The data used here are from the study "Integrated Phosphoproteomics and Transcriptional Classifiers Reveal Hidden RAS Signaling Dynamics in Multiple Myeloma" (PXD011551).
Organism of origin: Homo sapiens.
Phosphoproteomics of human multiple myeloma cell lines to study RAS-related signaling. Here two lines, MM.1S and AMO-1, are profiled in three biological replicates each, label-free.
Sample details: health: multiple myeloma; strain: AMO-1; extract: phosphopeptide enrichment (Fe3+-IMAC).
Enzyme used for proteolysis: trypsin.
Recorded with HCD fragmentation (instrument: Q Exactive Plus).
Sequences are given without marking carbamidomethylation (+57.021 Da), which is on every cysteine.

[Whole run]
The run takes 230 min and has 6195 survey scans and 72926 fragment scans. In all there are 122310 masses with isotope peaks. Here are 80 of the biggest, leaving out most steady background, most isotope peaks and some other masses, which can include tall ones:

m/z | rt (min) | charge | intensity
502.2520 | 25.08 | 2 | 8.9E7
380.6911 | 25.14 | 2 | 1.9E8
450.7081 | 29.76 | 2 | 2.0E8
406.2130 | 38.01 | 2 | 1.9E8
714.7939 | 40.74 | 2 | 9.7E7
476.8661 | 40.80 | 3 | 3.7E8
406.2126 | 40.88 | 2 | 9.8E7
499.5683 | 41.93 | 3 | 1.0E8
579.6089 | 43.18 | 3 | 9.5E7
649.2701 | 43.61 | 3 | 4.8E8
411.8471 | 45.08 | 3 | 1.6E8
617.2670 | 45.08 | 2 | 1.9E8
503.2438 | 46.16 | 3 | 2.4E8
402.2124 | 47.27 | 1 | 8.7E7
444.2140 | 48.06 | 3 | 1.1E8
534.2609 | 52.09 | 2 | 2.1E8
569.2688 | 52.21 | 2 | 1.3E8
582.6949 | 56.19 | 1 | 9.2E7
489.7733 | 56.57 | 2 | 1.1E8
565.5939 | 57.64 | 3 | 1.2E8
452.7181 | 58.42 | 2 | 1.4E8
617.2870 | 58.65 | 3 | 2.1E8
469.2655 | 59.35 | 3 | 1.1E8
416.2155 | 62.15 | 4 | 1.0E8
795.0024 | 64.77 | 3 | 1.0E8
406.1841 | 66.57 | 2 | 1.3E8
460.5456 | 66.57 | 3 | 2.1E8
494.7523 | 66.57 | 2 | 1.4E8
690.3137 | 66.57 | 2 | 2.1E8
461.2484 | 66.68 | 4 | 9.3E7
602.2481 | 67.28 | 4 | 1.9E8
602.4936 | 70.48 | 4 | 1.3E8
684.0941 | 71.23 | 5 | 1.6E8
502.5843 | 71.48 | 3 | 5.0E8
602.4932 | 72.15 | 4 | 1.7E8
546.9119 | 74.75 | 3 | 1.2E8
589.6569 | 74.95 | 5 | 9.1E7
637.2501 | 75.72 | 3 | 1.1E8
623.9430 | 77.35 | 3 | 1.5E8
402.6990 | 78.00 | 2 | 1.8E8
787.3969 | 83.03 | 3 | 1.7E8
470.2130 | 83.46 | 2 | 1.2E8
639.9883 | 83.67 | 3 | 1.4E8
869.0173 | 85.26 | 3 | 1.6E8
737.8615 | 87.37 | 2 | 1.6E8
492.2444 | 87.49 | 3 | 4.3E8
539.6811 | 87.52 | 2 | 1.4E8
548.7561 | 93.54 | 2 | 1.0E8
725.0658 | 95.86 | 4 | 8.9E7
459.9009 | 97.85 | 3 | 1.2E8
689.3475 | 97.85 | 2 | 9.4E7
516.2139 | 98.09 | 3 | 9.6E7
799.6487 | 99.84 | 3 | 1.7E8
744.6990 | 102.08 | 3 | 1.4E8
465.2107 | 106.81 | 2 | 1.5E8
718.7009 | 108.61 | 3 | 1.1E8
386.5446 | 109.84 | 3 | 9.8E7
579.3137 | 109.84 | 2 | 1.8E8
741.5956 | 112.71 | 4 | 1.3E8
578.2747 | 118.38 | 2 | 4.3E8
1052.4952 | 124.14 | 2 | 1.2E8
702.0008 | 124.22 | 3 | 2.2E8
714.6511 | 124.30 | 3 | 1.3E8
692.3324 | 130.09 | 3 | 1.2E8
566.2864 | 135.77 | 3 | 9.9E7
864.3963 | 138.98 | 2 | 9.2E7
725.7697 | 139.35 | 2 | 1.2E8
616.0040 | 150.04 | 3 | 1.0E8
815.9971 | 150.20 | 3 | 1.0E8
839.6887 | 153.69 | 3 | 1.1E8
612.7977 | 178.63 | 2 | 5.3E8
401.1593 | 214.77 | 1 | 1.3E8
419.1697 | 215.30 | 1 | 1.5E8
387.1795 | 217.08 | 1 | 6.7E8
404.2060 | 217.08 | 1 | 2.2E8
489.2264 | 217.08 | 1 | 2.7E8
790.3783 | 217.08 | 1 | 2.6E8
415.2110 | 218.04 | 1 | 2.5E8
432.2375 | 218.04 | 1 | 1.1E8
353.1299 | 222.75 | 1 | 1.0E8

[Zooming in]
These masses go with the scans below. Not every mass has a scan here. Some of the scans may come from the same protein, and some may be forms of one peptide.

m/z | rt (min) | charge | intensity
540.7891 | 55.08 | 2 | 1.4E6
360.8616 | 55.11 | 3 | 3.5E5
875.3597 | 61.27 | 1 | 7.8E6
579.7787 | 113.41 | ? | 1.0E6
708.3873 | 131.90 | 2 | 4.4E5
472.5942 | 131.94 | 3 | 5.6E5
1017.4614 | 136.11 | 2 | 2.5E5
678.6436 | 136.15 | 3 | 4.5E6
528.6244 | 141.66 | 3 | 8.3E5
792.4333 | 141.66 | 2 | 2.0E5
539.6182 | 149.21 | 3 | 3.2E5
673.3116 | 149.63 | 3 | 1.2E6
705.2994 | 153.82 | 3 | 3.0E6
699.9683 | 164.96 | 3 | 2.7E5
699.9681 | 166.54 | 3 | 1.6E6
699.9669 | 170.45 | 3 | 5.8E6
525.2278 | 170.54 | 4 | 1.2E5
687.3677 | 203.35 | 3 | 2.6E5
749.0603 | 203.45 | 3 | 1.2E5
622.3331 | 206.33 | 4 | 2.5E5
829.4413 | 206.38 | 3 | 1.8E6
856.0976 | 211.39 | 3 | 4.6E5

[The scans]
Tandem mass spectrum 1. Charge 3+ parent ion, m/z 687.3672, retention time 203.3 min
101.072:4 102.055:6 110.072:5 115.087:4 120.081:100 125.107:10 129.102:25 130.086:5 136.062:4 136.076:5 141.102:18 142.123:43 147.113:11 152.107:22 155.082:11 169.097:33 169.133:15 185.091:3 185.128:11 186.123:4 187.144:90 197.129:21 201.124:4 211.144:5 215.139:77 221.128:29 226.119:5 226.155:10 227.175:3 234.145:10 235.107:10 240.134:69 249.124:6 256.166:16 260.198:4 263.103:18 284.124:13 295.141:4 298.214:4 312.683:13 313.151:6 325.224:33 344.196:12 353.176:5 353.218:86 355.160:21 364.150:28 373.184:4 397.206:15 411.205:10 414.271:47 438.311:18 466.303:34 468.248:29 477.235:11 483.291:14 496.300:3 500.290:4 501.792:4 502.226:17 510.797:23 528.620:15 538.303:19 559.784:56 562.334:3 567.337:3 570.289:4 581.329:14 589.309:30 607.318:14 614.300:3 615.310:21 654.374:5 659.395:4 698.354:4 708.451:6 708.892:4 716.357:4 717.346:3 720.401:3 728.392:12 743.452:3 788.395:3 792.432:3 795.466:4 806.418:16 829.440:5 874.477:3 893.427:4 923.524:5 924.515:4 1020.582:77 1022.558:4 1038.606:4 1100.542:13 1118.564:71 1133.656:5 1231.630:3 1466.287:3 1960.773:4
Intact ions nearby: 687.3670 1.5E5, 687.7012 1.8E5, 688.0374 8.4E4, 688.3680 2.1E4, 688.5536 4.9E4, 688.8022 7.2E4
Proposed peptides:
1. LTFDPAALLPGASPKS[Phospho]PGLK: 99%
Protein: CapZ-interacting protein (RCSD1, Q6JBY9)
Peak annotations:
mz,ion
147.113,y1
260.198,y2
414.271,y4
806.418,y7
1118.564,y11
559.784,y11(2+)
792.432,y16(2+)
215.139,b2
477.235,b4
716.357,b7
829.440,b8
129.102,y1-H2O
130.086,y1-NH3
483.291,y5-H3PO4
795.466,y8-H3PO4
923.524,y10-H3PO4
1020.582,y11-H3PO4
1100.542,y11-H2O
510.797,y11-H3PO4(2+)
567.337,y12-H3PO4(2+)
607.318,y12-H2O(2+)
659.395,y14-H3PO4(2+)
197.129,b2-H2O
344.196,b3-H2O
698.354,b7-H2O
924.515,b9-H2O
187.144,a2
141.102,internal-PA-CO
155.082,internal-PG
169.097,internal-PA
185.091,internal-SP
185.128,internal-AL
211.144,internal-LP
221.128,internal-TF-CO
226.119,internal-PGA
226.155,internal-PK
227.175,internal-LL
235.107,internal-FD-CO
240.134,internal-PAA
249.124,internal-TF
256.166,internal-AAL
263.103,internal-FD
284.124,internal-DPA
298.214,internal-ALL
313.151,internal-PGAS
353.218,internal-PAAL
355.160,internal-DPAA
364.150,internal-TFD
466.303,internal-PAALL
120.081,Imm-F

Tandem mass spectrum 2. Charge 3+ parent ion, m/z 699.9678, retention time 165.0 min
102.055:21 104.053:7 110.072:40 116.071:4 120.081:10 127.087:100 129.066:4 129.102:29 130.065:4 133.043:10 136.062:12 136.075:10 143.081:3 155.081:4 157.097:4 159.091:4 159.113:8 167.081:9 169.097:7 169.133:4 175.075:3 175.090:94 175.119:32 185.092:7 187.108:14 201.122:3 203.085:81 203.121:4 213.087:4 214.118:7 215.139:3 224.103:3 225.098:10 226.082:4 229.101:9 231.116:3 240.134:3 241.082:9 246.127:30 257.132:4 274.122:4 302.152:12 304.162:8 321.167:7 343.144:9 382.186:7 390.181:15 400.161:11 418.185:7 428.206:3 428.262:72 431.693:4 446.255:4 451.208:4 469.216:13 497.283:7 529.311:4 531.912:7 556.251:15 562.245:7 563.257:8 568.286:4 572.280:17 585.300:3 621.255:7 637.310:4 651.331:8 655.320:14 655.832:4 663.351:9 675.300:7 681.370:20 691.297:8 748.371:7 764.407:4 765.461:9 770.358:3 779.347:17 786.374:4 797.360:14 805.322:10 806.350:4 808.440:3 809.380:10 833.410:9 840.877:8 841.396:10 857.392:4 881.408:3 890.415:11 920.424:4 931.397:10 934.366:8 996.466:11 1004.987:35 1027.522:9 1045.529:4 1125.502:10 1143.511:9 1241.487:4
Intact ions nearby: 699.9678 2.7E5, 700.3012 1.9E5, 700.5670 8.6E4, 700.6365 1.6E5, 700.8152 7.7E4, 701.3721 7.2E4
Proposed peptides:
1. AMVSPFHSPPST[Phospho]PSS[Phospho]PGVR: 85%
2. AMVSPFHSPPS[Phospho]TPSS[Phospho]PGVR: 10%
Protein: CapZ-interacting protein (RCSD1, Q6JBY9)
Peak annotations (first sequence):
mz,ion
175.119,y1
428.262,y4
779.347,y7
390.181,y7(2+)
1241.487,y11
621.255,y11(2+)
203.085,b2
302.152,b3
770.358,b7
857.392,b8
497.283,y5-H3PO4
681.370,y7-H3PO4
431.693,y8-H3PO4(2+)
1143.511,y11-H3PO4
175.090,a2
382.186,internal-PFH
469.216,internal-SPFH
104.053,Imm-M
110.072,Imm-H
120.081,Imm-F

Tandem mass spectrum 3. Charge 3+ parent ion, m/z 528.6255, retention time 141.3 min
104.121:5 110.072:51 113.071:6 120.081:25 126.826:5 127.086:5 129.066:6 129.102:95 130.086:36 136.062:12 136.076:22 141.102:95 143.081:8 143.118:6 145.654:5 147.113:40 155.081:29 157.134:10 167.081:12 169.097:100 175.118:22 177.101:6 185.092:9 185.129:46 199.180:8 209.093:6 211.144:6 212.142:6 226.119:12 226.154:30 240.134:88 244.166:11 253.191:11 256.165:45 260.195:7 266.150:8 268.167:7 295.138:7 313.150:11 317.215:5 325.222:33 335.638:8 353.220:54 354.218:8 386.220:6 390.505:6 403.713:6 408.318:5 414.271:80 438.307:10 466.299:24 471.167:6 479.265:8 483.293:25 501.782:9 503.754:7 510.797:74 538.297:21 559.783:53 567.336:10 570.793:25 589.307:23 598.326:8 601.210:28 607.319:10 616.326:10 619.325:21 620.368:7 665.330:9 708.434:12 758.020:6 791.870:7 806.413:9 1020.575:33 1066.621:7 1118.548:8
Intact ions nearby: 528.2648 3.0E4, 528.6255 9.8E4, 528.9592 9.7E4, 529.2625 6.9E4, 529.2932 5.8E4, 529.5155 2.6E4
Compared with scan 1, this peptide measures about 476.23 Da lighter. The peaks in common include that scan's y1, y2, y4, y7, y11 and y11(2+). Shifted by that mass: that scan's b7 to 240.134 (b3 here), b8 to 353.220 (b4 here).
Proposed peptides:
1. PAALLPGASPKS[Phospho]PGLK: 98%
Protein: CapZ-interacting protein (RCSD1, Q6JBY9)
Peak annotations:
mz,ion
147.113,y1
260.195,y2
317.215,y3
414.271,y4
806.413,y7
403.713,y7(2+)
1118.548,y11
559.783,y11(2+)
616.326,y12(2+)
169.097,b2
240.134,b3
353.220,b4
466.299,b5
620.368,b7
129.102,y1-H2O
130.086,y1-NH3
483.293,y5-H3PO4
708.434,y7-H3PO4
1020.575,y11-H3PO4
510.797,y11-H3PO4(2+)
567.336,y12-H3PO4(2+)
607.319,y12-H2O(2+)
141.102,a2
212.142,a3
325.222,a4
438.307,a5
127.086,internal-PG-CO
129.066,internal-GA
143.081,internal-AA
155.081,internal-PG
157.134,internal-AL-CO
167.081,internal-SP-H2O
185.092,internal-SP
185.129,internal-AL
211.144,internal-LP
226.119,internal-PGA
226.154,internal-PK
256.165,internal-AAL
268.167,internal-LPG
313.150,internal-PGAS
538.297,internal-PGASPK

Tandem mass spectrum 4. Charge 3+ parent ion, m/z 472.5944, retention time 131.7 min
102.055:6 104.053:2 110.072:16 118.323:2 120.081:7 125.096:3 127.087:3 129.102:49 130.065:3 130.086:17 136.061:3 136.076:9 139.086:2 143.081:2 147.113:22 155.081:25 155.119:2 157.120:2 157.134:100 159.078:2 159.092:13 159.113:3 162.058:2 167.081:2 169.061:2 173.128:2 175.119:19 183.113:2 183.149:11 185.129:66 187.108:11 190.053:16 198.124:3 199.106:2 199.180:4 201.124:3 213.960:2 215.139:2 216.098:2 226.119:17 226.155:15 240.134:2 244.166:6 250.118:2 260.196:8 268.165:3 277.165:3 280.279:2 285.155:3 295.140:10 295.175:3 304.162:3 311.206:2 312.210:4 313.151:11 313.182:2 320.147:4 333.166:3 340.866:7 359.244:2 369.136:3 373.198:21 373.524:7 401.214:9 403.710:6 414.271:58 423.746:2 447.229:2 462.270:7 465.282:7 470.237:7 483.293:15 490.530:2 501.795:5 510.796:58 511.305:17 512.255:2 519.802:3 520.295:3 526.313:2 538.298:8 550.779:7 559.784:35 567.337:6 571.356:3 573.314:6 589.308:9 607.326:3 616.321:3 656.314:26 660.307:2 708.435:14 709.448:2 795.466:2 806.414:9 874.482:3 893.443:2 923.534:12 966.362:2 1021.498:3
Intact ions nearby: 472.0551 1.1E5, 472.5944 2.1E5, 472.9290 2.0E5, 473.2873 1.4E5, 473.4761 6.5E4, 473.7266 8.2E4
Compared with scan 3, this peptide measures about 168.09 Da lighter. Shared peaks include that scan's y1, y2, y4, y7, y7(2+), y11(2+) and y12(2+). Moved by the same mass: scan 3's b4 to 185.129 (b2 here).
Proposed peptides:
1. ALLPGASPKS[Phospho]PGLK: 99%
Protein: CapZ-interacting protein (RCSD1, Q6JBY9)
Peak annotations:
mz,ion
147.113,y1
260.196,y2
159.113,y3(2+)
414.271,y4
806.414,y7
403.710,y7(2+)
893.443,y8
447.229,y8(2+)
1021.498,y10
559.784,y11(2+)
373.524,y11(3+)
616.321,y12(2+)
185.129,b2
129.102,y1-H2O
130.086,y1-NH3
483.293,y5-H3PO4
708.435,y7-H3PO4
795.466,y8-H3PO4
923.534,y10-H3PO4
462.270,y10-H3PO4(2+)
510.796,y11-H3PO4(2+)
550.779,y11-H2O(2+)
567.337,y12-H3PO4(2+)
607.326,y12-H2O(2+)
157.134,a2
127.087,internal-PG-CO
155.081,internal-PG
216.098,internal-GAS
226.119,internal-PGA
226.155,internal-PK
268.165,internal-LPG
313.151,internal-PGAS
538.298,internal-PGASPK
660.307,internal-PKS[Phospho]PGL

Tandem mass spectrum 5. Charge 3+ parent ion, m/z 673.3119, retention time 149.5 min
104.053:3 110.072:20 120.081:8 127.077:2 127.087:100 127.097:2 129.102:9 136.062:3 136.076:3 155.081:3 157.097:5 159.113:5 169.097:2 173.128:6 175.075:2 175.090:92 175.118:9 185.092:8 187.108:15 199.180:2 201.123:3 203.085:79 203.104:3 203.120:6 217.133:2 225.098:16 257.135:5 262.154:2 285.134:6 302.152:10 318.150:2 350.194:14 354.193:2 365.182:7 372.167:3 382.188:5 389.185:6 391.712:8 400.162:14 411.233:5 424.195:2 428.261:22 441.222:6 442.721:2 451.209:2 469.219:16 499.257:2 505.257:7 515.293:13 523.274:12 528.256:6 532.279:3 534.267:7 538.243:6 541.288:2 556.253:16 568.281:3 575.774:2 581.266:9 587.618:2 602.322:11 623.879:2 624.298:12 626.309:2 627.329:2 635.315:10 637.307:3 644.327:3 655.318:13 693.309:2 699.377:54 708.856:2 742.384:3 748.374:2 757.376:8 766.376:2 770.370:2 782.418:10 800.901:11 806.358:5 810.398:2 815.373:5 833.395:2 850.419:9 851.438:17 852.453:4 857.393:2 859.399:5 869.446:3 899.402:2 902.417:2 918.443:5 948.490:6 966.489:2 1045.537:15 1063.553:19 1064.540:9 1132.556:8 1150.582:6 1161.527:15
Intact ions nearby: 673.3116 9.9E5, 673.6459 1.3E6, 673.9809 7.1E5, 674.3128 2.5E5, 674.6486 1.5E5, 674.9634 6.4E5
Compared with scan 2, this peptide measures about 79.97 Da lighter. The peaks in common include that scan's b2, b3, b7, b8, y1 and y4. Moved by the same mass, divided by the ion's charge: scan 2's y7 to 699.377, y7(2+) to 350.194, y11 to 1161.527, y11(2+) to 581.266.
Proposed peptides:
1. AMVSPFHSPPST[Phospho]PSSPGVR: 95%
Protein: CapZ-interacting protein (RCSD1, Q6JBY9)
Peak annotations:
mz,ion
175.118,y1
428.261,y4
515.293,y5
602.322,y6
699.377,y7
350.194,y7(2+)
1161.527,y11
581.266,y11(2+)
693.309,y13(2+)
815.373,y15(2+)
203.085,b2
302.152,b3
389.185,b4
770.370,b7
857.393,b8
411.233,y4-NH3
782.418,y8-H3PO4
391.712,y8-H3PO4(2+)
869.446,y9-H3PO4
966.489,y10-H3PO4
1063.553,y11-H3PO4
532.279,y11-H3PO4(2+)
1150.582,y12-H3PO4
644.327,y13-H3PO4(2+)
766.376,y15-H3PO4(2+)
806.358,y15-H2O(2+)
175.090,a2
127.087,internal-PG-CO
129.102,internal-GV-CO
155.081,internal-PG
157.097,internal-GV
159.113,internal-VS-CO
169.097,internal-VS-H2O
185.092,internal-SP
187.108,internal-VS
225.098,internal-HS
285.134,internal-FH
318.150,internal-MVS
372.167,internal-FHS
382.188,internal-PFH
469.219,internal-SPFH
104.053,Imm-M
110.072,Imm-H
120.081,Imm-F

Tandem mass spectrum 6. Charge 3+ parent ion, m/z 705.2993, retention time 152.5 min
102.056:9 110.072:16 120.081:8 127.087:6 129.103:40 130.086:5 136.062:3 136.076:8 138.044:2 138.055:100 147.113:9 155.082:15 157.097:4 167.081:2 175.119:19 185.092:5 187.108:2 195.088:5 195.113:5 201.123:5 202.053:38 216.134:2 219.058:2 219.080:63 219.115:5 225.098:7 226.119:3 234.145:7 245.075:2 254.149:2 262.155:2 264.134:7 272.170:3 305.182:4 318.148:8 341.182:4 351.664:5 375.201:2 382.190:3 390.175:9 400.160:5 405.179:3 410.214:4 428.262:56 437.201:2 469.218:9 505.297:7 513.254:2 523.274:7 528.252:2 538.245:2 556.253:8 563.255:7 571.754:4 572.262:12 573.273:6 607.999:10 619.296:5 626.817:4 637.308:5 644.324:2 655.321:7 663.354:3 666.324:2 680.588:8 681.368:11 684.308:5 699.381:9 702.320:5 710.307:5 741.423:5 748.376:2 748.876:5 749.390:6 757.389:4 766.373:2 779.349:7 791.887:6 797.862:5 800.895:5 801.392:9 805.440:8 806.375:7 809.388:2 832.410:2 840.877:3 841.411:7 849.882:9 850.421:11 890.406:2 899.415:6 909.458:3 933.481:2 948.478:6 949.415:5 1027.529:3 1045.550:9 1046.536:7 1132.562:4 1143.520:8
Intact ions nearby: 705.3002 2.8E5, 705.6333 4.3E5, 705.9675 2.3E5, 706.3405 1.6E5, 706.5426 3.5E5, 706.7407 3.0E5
Proposed peptides:
1. AM[Oxidation]VSPFHSPPST[Phospho]PSS[Phospho]PGVR: 50%
2. AM[Oxidation]VSPFHSPPS[Phospho]TPSS[Phospho]PGVR: 35%
3. AM[Oxidation]VSPFHSPPST[Phospho]PS[Phospho]SPGVR: 10%
4. AM[Oxidation]VSPFHSPPS[Phospho]TPS[Phospho]SPGVR: 5%
Protein: CapZ-interacting protein (RCSD1, Q6JBY9)
Peak annotations (first sequence):
mz,ion
175.119,y1
428.262,y4
779.349,y7
390.175,y7(2+)
219.080,b2
318.148,b3
405.179,b4
437.201,b8(2+)
681.368,y7-H3PO4
949.415,y9-H3PO4
1143.520,y11-H3PO4
572.262,y11-H3PO4(2+)
684.308,y13-H3PO4(2+)
806.375,y15-H3PO4(2+)
849.882,y16-H3PO4(2+)
899.415,y17-H3PO4(2+)
155.082,b2-CH4SO
254.149,b3-CH4SO
341.182,b4-CH4SO
809.388,b8-CH4SO
382.190,internal-PFH
469.218,internal-SPFH
110.072,Imm-H
120.081,Imm-F

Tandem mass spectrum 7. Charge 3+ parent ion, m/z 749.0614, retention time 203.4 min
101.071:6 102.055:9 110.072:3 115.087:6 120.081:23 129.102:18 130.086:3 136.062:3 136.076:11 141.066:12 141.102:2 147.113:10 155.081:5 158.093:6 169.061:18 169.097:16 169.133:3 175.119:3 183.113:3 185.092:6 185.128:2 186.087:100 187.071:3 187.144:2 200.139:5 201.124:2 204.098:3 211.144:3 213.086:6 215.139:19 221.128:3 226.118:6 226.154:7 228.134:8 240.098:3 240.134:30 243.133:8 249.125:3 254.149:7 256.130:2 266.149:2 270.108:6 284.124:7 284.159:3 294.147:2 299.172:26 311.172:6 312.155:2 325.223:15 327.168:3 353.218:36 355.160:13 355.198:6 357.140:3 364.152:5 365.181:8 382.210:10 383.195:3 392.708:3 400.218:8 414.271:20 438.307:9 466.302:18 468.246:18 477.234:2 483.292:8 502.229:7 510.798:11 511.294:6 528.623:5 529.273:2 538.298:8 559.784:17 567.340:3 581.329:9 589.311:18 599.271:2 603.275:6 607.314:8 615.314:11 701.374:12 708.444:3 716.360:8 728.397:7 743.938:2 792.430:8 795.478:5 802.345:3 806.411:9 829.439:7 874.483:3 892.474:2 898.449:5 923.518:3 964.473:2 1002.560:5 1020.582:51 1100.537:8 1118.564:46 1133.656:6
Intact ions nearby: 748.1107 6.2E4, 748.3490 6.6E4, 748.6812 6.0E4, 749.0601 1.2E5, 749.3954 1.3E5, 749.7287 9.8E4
Against scan 1, the neutral mass is about 185.08 Da heavier. Shared peaks include scan 1's y1, y4, y7, y11, y11(2+) and y16(2+). Moved by the same mass: scan 1's b2 to 400.218 (b4 here).
Proposed peptides:
1. ANLTFDPAALLPGASPKS[Phospho]PGLK: 95%
Protein: CapZ-interacting protein (RCSD1, Q6JBY9)
Peak annotations:
mz,ion
147.113,y1
414.271,y4
806.411,y7
1118.564,y11
559.784,y11(2+)
792.430,y16(2+)
186.087,b2
299.172,b3
400.218,b4
129.102,y1-H2O
130.086,y1-NH3
483.292,y5-H3PO4
708.444,y7-H3PO4
795.478,y8-H3PO4
1020.582,y11-H3PO4
510.798,y11-H3PO4(2+)
1133.656,y12-H3PO4
567.340,y12-H3PO4(2+)
607.314,y12-H2O(2+)
874.483,y18-H3PO4(2+)
169.061,b2-NH3
382.210,b4-H2O
383.195,b4-NH3
529.273,b5-H2O
158.093,a2
141.102,internal-PA-CO
155.081,internal-PG
169.097,internal-PA
185.092,internal-SP
185.128,internal-AL
187.144,internal-LT-CO
200.139,internal-NL-CO
211.144,internal-LP
213.086,internal-DP
215.139,internal-LT
221.128,internal-TF-CO
226.118,internal-PGA
226.154,internal-PK
228.134,internal-NL
240.134,internal-PAA
249.125,internal-TF
256.130,internal-ASP
284.124,internal-DPA
353.218,internal-PAAL
355.160,internal-DPAA
364.152,internal-TFD
466.302,internal-PAALL
477.234,internal-LTFD
538.298,internal-PGASPK
120.081,Imm-F

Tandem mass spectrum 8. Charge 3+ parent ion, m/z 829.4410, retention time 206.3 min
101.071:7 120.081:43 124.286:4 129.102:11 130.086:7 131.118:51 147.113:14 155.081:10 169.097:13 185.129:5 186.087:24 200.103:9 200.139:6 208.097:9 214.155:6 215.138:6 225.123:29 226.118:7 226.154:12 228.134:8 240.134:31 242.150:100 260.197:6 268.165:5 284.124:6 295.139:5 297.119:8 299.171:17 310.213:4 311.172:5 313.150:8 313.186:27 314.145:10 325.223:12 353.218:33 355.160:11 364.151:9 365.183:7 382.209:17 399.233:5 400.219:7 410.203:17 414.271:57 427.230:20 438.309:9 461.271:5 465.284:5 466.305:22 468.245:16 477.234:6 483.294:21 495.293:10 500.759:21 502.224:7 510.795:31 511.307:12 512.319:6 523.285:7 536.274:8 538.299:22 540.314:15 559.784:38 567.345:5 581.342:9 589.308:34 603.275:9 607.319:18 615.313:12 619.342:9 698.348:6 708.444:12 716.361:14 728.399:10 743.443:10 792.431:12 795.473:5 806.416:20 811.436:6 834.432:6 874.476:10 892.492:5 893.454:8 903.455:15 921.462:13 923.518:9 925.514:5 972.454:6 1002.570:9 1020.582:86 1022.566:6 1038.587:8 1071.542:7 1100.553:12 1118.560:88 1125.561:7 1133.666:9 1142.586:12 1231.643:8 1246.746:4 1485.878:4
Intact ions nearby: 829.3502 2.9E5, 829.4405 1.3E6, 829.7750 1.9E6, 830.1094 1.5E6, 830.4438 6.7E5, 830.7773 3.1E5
Compared with scan 7, the neutral mass is about 241.14 Da heavier. Shared peaks include scan 7's y1, y4, y7, y11, y11(2+) and y16(2+). Moved by the same mass: that scan's b2 to 427.230 (b4 here), b3 to 540.314 (b5 here).
Proposed peptides:
1. LQANLTFDPAALLPGASPKS[Phospho]PGLK: 99%
Protein: CapZ-interacting protein (RCSD1, Q6JBY9)
Peak annotations:
mz,ion
147.113,y1
260.197,y2
414.271,y4
806.416,y7
893.454,y8
1118.560,y11
559.784,y11(2+)
1231.643,y12
792.431,y16(2+)
242.150,b2
313.186,b3
427.230,b4
540.314,b5
903.455,b8
1071.542,b10
1142.586,b11
129.102,y1-H2O
130.086,y1-NH3
483.294,y5-H3PO4
708.444,y7-H3PO4
795.473,y8-H3PO4
1020.582,y11-H3PO4
1100.553,y11-H2O
510.795,y11-H3PO4(2+)
1133.666,y12-H3PO4
607.319,y12-H2O(2+)
1246.746,y13-H3PO4
1485.878,y16-H3PO4
743.443,y16-H3PO4(2+)
1038.587,y21-H3PO4(2+)
225.123,b2-NH3
410.203,b4-NH3
523.285,b5-NH3
1125.561,b11-NH3
214.155,a2
399.233,a4
512.319,a5
155.081,internal-PG
169.097,internal-PA
185.129,internal-AL
186.087,internal-AN
200.103,internal-QA
200.139,internal-NL-CO
215.138,internal-LT
226.118,internal-PGA
226.154,internal-PK
228.134,internal-NL
240.134,internal-PAA
268.165,internal-LPG
284.124,internal-DPA
299.171,internal-ANL
313.150,internal-PGAS
314.145,internal-QAN
353.218,internal-PAAL
355.160,internal-DPAA
364.151,internal-TFD
400.219,internal-ANLT
466.305,internal-PAALL
477.234,internal-LTFD
538.299,internal-PGASPK
101.071,Imm-Q
120.081,Imm-F

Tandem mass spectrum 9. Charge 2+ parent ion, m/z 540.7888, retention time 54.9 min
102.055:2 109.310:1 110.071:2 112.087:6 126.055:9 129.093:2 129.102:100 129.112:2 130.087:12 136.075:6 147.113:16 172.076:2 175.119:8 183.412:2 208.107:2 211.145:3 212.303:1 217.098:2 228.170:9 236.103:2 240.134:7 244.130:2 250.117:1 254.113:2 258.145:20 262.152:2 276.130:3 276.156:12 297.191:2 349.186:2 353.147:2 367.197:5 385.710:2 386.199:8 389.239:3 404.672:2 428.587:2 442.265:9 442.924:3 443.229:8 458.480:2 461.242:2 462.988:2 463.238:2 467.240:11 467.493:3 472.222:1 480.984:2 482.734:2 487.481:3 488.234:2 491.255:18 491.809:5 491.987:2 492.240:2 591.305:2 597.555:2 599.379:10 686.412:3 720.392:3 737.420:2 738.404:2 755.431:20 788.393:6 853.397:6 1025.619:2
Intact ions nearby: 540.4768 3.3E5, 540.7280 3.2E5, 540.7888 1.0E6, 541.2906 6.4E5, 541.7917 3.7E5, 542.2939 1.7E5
Proposed peptides:
1. VKS[Phospho]SPLIEK: 90%
2. VKSS[Phospho]PLIEK: 10%
Protein: CapZ-interacting protein (RCSD1, Q6JBY9)
Peak annotations (first sequence):
mz,ion
147.113,y1
276.156,y2
389.239,y3
599.379,y5
686.412,y6
853.397,y7
491.255,y8(2+)
228.170,b2
129.102,y1-H2O
130.087,y1-NH3
258.145,y2-H2O
755.431,y7-H3PO4
442.265,y8-H3PO4(2+)
211.145,b2-NH3
297.191,b3-H3PO4
788.393,b7-NH3
102.055,Imm-E

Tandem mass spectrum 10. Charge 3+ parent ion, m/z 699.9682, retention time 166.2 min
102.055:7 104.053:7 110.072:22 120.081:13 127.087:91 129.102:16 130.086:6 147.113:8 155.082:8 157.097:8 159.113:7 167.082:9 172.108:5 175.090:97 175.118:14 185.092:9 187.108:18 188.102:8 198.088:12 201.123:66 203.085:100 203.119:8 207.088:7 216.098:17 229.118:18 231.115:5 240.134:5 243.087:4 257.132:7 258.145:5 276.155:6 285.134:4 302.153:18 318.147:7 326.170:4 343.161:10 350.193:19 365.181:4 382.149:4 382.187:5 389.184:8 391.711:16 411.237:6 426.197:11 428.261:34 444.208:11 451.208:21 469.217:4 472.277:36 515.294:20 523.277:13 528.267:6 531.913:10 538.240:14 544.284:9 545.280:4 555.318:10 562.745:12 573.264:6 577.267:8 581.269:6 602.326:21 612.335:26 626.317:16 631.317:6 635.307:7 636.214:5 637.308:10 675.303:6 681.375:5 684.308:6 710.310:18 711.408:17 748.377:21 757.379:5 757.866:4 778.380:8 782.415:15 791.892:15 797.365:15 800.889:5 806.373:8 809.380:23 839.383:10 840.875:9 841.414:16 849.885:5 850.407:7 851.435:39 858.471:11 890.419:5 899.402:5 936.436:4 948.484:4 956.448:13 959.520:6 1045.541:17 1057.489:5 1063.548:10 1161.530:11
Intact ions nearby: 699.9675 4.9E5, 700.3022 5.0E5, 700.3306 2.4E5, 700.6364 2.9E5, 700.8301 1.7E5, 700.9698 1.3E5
Same precursor as scan 2. A modification may sit on another residue here, which would move the fragments between the two sites. Recurring here: that scan's b2, b3, y1 and y4.
Proposed peptides:
1. AMVSPFHS[Phospho]PPST[Phospho]PSSPGVR: 95%
Protein: CapZ-interacting protein (RCSD1, Q6JBY9)
Peak annotations:
mz,ion
175.118,y1
428.261,y4
515.294,y5
602.326,y6
350.193,y7(2+)
1161.530,y11
581.269,y11(2+)
203.085,b2
302.153,b3
389.184,b4
411.237,y4-NH3
782.415,y8-H3PO4
391.711,y8-H3PO4(2+)
1063.548,y11-H3PO4
684.308,y13-H3PO4(2+)
806.373,y15-H3PO4(2+)
849.885,y16-H3PO4(2+)
839.383,b8-H3PO4
936.436,b9-H3PO4
175.090,a2
318.147,internal-MVS
382.187,internal-PFH
426.197,internal-PSSPG
469.217,internal-SPFH
104.053,Imm-M
110.072,Imm-H
120.081,Imm-F

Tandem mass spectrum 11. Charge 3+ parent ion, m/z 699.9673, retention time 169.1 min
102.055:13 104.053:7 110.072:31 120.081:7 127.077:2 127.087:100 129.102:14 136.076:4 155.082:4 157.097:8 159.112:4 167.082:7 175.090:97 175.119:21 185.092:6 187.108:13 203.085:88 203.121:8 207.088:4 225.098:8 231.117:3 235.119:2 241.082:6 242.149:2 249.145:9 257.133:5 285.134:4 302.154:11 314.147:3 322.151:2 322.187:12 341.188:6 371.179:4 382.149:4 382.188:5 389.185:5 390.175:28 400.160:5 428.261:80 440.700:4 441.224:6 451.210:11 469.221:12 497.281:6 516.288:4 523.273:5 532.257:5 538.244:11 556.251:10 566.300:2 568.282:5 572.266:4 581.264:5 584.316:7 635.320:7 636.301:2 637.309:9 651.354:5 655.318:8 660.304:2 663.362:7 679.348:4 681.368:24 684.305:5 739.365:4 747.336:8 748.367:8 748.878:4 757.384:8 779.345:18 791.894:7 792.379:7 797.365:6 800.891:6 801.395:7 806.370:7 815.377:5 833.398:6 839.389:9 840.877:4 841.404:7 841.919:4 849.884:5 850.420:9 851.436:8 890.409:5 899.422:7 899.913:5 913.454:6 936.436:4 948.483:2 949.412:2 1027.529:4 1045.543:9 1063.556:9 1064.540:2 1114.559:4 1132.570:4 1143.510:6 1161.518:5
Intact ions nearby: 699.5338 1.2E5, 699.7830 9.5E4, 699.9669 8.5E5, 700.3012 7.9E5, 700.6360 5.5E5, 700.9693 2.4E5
The same precursor as scan 2, but 4 min later. A modification may sit on another residue here, which would move the fragments between the two sites. The peaks in common include scan 2's b2, b3, y1, y4, y7 and y7(2+).
Proposed peptides:
1. AMVSPFHS[Phospho]PPSTPSS[Phospho]PGVR: 85%
2. AMVSPFHSPPS[Phospho]TPSS[Phospho]PGVR: 5%
Protein: CapZ-interacting protein (RCSD1, Q6JBY9)
Peak annotations (first sequence):
mz,ion
175.119,y1
428.261,y4
779.345,y7
390.175,y7(2+)
440.700,y8(2+)
1161.518,y11
581.264,y11(2+)
203.085,b2
302.154,b3
389.185,b4
497.281,y5-H3PO4
249.145,y5-H3PO4(2+)
584.316,y6-H3PO4
681.368,y7-H3PO4
341.188,y7-H3PO4(2+)
949.412,y9-H2O
1063.556,y11-H3PO4
1143.510,y11-H2O
572.266,y11-H2O(2+)
684.305,y13-H3PO4(2+)
806.370,y15-H3PO4(2+)
849.884,y16-H3PO4(2+)
899.422,y17-H3PO4(2+)
839.389,b8-H3PO4
936.436,b9-H3PO4
175.090,a2
127.087,internal-PG-CO
129.102,internal-GV-CO
155.082,internal-PG
157.097,internal-GV
159.112,internal-VS-CO
167.082,internal-SP-H2O
185.092,internal-SP
187.108,internal-VS
203.121,internal-MV-CO
231.117,internal-MV
285.134,internal-FH
382.188,internal-PFH
469.221,internal-SPFH
104.053,Imm-M
110.072,Imm-H
120.081,Imm-F

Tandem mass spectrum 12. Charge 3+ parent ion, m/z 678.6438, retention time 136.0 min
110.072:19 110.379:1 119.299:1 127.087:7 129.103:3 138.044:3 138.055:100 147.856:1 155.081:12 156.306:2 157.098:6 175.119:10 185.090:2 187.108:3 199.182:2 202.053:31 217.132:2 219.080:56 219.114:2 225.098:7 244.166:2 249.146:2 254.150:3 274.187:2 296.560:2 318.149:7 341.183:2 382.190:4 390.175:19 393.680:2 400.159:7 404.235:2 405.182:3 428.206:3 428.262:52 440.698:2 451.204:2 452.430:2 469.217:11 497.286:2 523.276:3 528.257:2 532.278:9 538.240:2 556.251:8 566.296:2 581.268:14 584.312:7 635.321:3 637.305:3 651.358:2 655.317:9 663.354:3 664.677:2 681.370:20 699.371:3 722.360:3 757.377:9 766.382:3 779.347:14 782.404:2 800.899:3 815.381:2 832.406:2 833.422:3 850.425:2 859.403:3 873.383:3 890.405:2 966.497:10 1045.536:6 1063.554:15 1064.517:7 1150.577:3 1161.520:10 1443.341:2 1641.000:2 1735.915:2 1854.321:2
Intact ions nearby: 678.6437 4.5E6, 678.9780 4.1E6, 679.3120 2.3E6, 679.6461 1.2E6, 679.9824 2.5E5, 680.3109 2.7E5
Relative to scan 5, the neutral mass is about 16.00 Da heavier. The peaks in common include that scan's y1, y4, y11, y11(2+) and y15(2+). Moved by the same mass: scan 5's b2 to 219.080, b3 to 318.149, b4 to 405.182, b8 to 873.383.
Proposed peptides:
1. AM[Oxidation]VSPFHSPPSTPSS[Phospho]PGVR: 95%
Protein: CapZ-interacting protein (RCSD1, Q6JBY9)
Peak annotations:
mz,ion
175.119,y1
274.187,y2
428.262,y4
779.347,y7
390.175,y7(2+)
440.698,y8(2+)
1161.520,y11
581.268,y11(2+)
815.381,y15(2+)
219.080,b2
318.149,b3
405.182,b4
393.680,b7(2+)
873.383,b8
497.286,y5-H3PO4
249.146,y5-H3PO4(2+)
584.312,y6-H3PO4
681.370,y7-H3PO4
341.183,y7-H3PO4(2+)
782.404,y8-H3PO4
966.497,y10-H3PO4
1063.554,y11-H3PO4
532.278,y11-H3PO4(2+)
1150.577,y12-H3PO4
766.382,y15-H3PO4(2+)
155.081,b2-CH4SO
254.150,b3-CH4SO
722.360,b7-CH4SO
129.103,internal-GV-CO
157.098,internal-GV
185.090,internal-SP
187.108,internal-VS
225.098,internal-HS
469.217,internal-SPFH
110.072,Imm-H

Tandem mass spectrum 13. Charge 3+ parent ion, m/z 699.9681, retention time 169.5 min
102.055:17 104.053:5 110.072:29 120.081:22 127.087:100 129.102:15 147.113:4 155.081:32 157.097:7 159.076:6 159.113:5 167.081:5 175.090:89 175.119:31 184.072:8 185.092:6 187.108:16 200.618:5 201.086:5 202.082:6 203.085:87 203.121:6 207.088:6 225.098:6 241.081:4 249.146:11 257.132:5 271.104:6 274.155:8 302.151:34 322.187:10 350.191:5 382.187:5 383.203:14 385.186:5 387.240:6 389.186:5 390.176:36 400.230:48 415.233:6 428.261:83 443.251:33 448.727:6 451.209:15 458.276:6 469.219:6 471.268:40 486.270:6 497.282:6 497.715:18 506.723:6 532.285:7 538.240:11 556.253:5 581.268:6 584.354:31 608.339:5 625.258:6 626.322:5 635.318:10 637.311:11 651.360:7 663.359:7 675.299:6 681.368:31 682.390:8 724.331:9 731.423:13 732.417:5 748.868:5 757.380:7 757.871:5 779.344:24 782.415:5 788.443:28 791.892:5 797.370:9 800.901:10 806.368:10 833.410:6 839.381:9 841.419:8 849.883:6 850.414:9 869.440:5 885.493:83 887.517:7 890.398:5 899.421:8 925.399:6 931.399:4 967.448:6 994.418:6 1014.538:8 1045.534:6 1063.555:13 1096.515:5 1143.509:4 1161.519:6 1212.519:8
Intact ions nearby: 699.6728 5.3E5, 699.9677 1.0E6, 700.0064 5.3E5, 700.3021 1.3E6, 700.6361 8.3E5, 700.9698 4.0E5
Same precursor as scan 10, but 3 min later. A modification may sit on another residue here, which would move the fragments between the two sites. Shared peaks include scan 10's b2, b3, b4, y1, y4, y11 and y11(2+).
Proposed peptides:
1. AMVSPFHS[Phospho]PPSTPSS[Phospho]PGVR: 95%
Protein: CapZ-interacting protein (RCSD1, Q6JBY9)
Peak annotations:
mz,ion
175.119,y1
428.261,y4
779.344,y7
390.176,y7(2+)
1161.519,y11
581.268,y11(2+)
203.085,b2
302.151,b3
389.186,b4
497.282,y5-H3PO4
249.146,y5-H3PO4(2+)
681.368,y7-H3PO4
782.415,y8-H3PO4
869.440,y9-H3PO4
1063.555,y11-H3PO4
1143.509,y11-H2O
532.285,y11-H3PO4(2+)
806.368,y15-H3PO4(2+)
849.883,y16-H3PO4(2+)
899.421,y17-H3PO4(2+)
839.381,b8-H3PO4
175.090,a2
274.155,a3
382.187,internal-PFH
469.219,internal-SPFH
104.053,Imm-M
110.072,Imm-H
120.081,Imm-F

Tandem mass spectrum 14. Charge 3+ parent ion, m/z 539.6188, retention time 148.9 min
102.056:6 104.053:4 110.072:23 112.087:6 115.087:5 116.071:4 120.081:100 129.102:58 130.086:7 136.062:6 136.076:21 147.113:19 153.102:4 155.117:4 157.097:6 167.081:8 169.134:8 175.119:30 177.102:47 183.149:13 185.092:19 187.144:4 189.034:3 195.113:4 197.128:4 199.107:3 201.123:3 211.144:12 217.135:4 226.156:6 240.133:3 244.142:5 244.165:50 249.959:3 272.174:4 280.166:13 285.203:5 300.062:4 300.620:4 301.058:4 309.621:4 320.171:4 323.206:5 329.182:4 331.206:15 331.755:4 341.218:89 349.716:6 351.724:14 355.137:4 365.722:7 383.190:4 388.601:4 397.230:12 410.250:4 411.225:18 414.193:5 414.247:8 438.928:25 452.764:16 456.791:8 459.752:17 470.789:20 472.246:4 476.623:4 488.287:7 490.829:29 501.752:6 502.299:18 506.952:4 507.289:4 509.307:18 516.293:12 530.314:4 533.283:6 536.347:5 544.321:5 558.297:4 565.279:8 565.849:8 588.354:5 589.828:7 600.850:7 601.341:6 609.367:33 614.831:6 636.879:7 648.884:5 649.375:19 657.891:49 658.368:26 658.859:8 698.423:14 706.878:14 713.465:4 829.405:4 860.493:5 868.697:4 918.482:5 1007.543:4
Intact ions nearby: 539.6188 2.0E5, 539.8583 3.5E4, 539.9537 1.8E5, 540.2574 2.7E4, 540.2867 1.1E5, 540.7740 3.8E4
Proposed peptides:
1. RKPPCS[Phospho]LPLFPPK: 99%
Protein: CapZ-interacting protein (RCSD1, Q6JBY9)
Peak annotations:
mz,ion
147.113,y1
244.165,y2
341.218,y3
488.287,y4
698.423,y6
349.716,y6(2+)
285.203,b2
320.171,b5(2+)
565.279,b9(2+)
129.102,y1-H2O
130.086,y1-NH3
226.156,y2-H2O
323.206,y3-H2O
411.225,b7-H3PO4(2+)
459.752,b8-H3PO4(2+)
516.293,b9-H3PO4(2+)
589.828,b10-H3PO4(2+)
112.087,Imm-R-NH3
120.081,Imm-F

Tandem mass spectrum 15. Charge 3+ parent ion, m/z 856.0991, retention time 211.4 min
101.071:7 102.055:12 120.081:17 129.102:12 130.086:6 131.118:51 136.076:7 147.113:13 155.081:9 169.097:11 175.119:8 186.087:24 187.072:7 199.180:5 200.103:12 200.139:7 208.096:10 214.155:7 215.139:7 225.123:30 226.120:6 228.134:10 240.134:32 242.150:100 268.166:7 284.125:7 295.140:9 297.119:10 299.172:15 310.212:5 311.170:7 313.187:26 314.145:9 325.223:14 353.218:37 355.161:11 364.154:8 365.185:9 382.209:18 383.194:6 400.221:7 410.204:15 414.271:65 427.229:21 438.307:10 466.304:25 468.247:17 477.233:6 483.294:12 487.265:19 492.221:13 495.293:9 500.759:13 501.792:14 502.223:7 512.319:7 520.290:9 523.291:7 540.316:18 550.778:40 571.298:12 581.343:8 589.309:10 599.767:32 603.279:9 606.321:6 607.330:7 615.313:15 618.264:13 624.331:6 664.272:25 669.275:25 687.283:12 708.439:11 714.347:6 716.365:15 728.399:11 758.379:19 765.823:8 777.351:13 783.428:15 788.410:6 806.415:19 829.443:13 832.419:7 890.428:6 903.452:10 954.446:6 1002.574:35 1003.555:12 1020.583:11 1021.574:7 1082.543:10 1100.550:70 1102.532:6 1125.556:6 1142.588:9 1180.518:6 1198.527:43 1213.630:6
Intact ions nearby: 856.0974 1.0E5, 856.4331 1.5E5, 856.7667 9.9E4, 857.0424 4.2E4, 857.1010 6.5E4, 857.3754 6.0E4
Against scan 8, the neutral mass is about 79.97 Da heavier. The peaks in common include that scan's b3, b4, b5, b8, b11, y1, y4 and y7. Shifted by that mass, divided by the ion's charge: scan 8's y11 to 1198.527, y11(2+) to 599.767, y16(2+) to 832.419.
Proposed peptides:
1. LQANLTFDPAALLPGAS[Phospho]PKS[Phospho]PGLK: 99%
Protein: CapZ-interacting protein (RCSD1, Q6JBY9)
Peak annotations:
mz,ion
147.113,y1
414.271,y4
806.415,y7
1198.527,y11
599.767,y11(2+)
832.419,y16(2+)
242.150,b2
313.187,b3
427.229,b4
540.316,b5
903.452,b8
1142.588,b11
129.102,y1-H2O
130.086,y1-NH3
483.294,y5-H3PO4
708.439,y7-H3PO4
788.410,y7-H2O
1100.550,y11-H3PO4
1180.518,y11-H2O
550.778,y11-H3PO4(2+)
1213.630,y12-H3PO4
783.428,y16-H3PO4(2+)
225.123,b2-NH3
410.204,b4-NH3
523.291,b5-NH3
624.331,b6-NH3
214.155,a2
512.319,a5
155.081,internal-PG
169.097,internal-PA
186.087,internal-AN
200.103,internal-QA
200.139,internal-NL-CO
215.139,internal-LT
226.120,internal-PGA
228.134,internal-NL
240.134,internal-PAA
268.166,internal-LPG
284.125,internal-DPA
299.172,internal-ANL
314.145,internal-QAN
353.218,internal-PAAL
355.161,internal-DPAA
400.221,internal-ANLT
466.304,internal-PAALL
477.233,internal-LTFD
618.264,internal-PGAS[Phospho]PK
101.071,Imm-Q
120.081,Imm-F

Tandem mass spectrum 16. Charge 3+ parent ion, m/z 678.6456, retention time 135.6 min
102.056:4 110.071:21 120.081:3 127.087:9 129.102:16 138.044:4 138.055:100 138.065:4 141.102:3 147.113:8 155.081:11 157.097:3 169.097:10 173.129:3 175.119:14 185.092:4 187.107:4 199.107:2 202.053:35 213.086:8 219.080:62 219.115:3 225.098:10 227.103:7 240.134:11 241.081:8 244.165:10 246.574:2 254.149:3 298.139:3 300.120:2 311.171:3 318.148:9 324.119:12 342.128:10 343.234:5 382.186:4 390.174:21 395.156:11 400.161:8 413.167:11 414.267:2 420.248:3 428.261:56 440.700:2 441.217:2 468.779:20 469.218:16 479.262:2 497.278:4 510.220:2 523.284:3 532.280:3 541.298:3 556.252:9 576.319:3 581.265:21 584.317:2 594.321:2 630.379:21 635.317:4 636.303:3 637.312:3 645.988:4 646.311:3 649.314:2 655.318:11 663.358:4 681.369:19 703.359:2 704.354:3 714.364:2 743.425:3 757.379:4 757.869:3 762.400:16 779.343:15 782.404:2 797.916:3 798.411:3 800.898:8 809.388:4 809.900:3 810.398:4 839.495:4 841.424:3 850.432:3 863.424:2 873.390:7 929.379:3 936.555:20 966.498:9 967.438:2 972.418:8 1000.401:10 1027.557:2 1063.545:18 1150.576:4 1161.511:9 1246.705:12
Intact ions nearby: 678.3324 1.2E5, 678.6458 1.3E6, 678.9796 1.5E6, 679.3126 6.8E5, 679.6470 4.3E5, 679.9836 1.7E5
The same precursor as scan 12 and at about the same time. Shared peaks include scan 12's b3, b8, y1, y4, y7, y7(2+), y8(2+) and y11(2+).
Proposed peptides:
1. AM[Oxidation]VSPFHSPPSTPSS[Phospho]PGVR: 95%
Protein: CapZ-interacting protein (RCSD1, Q6JBY9)
Peak annotations:
mz,ion
175.119,y1
428.261,y4
779.343,y7
390.174,y7(2+)
440.700,y8(2+)
967.438,y9
581.265,y11(2+)
219.080,b2
318.148,b3
873.390,b8
497.278,y5-H3PO4
584.317,y6-H3PO4
681.369,y7-H3PO4
782.404,y8-H3PO4
966.498,y10-H3PO4
1063.545,y11-H3PO4
532.280,y11-H3PO4(2+)
1150.576,y12-H3PO4
809.900,y16-H3PO4(2+)
155.081,b2-CH4SO
254.149,b3-CH4SO
809.388,b8-CH4SO
645.988,precursor-H3PO4(3+)
382.186,internal-PFH
469.218,internal-SPFH
110.071,Imm-H
120.081,Imm-F
810.398,y16-H3PO4(2+) isotope

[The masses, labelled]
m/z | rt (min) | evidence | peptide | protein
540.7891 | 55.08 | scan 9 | VKS[Phospho]SPLIEK (site uncertain) | RCSD1
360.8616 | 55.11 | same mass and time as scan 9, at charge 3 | VKS[Phospho]SPLIEK (site uncertain) | RCSD1
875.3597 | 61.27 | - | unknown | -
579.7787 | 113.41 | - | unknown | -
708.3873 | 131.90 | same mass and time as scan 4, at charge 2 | ALLPGASPKS[Phospho]PGLK | RCSD1
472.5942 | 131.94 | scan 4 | ALLPGASPKS[Phospho]PGLK | RCSD1
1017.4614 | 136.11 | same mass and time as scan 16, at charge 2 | AM[Oxidation]VSPFHSPPSTPSS[Phospho]PGVR | RCSD1
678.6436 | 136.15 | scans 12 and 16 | AM[Oxidation]VSPFHSPPSTPSS[Phospho]PGVR | RCSD1
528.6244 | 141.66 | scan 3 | PAALLPGASPKS[Phospho]PGLK | RCSD1
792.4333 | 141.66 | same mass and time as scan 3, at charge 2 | PAALLPGASPKS[Phospho]PGLK | RCSD1
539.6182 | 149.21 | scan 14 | RKPPCS[Phospho]LPLFPPK | RCSD1
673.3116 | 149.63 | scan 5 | AMVSPFHSPPST[Phospho]PSSPGVR | RCSD1
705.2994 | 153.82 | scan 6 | AM[Oxidation]VSPFHSPPST[Phospho]PSS[Phospho]PGVR (site uncertain) | RCSD1
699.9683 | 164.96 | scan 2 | AMVSPFHSPPST[Phospho]PSS[Phospho]PGVR (site uncertain) | RCSD1
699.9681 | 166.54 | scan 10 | AMVSPFHS[Phospho]PPST[Phospho]PSSPGVR | RCSD1
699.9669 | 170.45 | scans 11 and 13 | AMVSPFHS[Phospho]PPSTPSS[Phospho]PGVR | RCSD1
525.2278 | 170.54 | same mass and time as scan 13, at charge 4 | AMVSPFHS[Phospho]PPSTPSS[Phospho]PGVR | RCSD1
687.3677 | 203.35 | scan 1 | LTFDPAALLPGASPKS[Phospho]PGLK | RCSD1
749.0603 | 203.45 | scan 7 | ANLTFDPAALLPGASPKS[Phospho]PGLK | RCSD1
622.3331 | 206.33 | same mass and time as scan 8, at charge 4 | LQANLTFDPAALLPGASPKS[Phospho]PGLK | RCSD1
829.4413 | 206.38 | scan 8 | LQANLTFDPAALLPGASPKS[Phospho]PGLK | RCSD1
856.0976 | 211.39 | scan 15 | LQANLTFDPAALLPGAS[Phospho]PKS[Phospho]PGLK | RCSD1

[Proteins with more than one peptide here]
- Scans 1, 2, 3, 4, 5, 6, 7, 8, 9, 10, 11, 12, 13, 14, 15 and 16: 8 peptides of CapZ-interacting protein (RCSD1, Q6JBY9). These scans cover residues 45-57 and 80-131 of its 416 residues.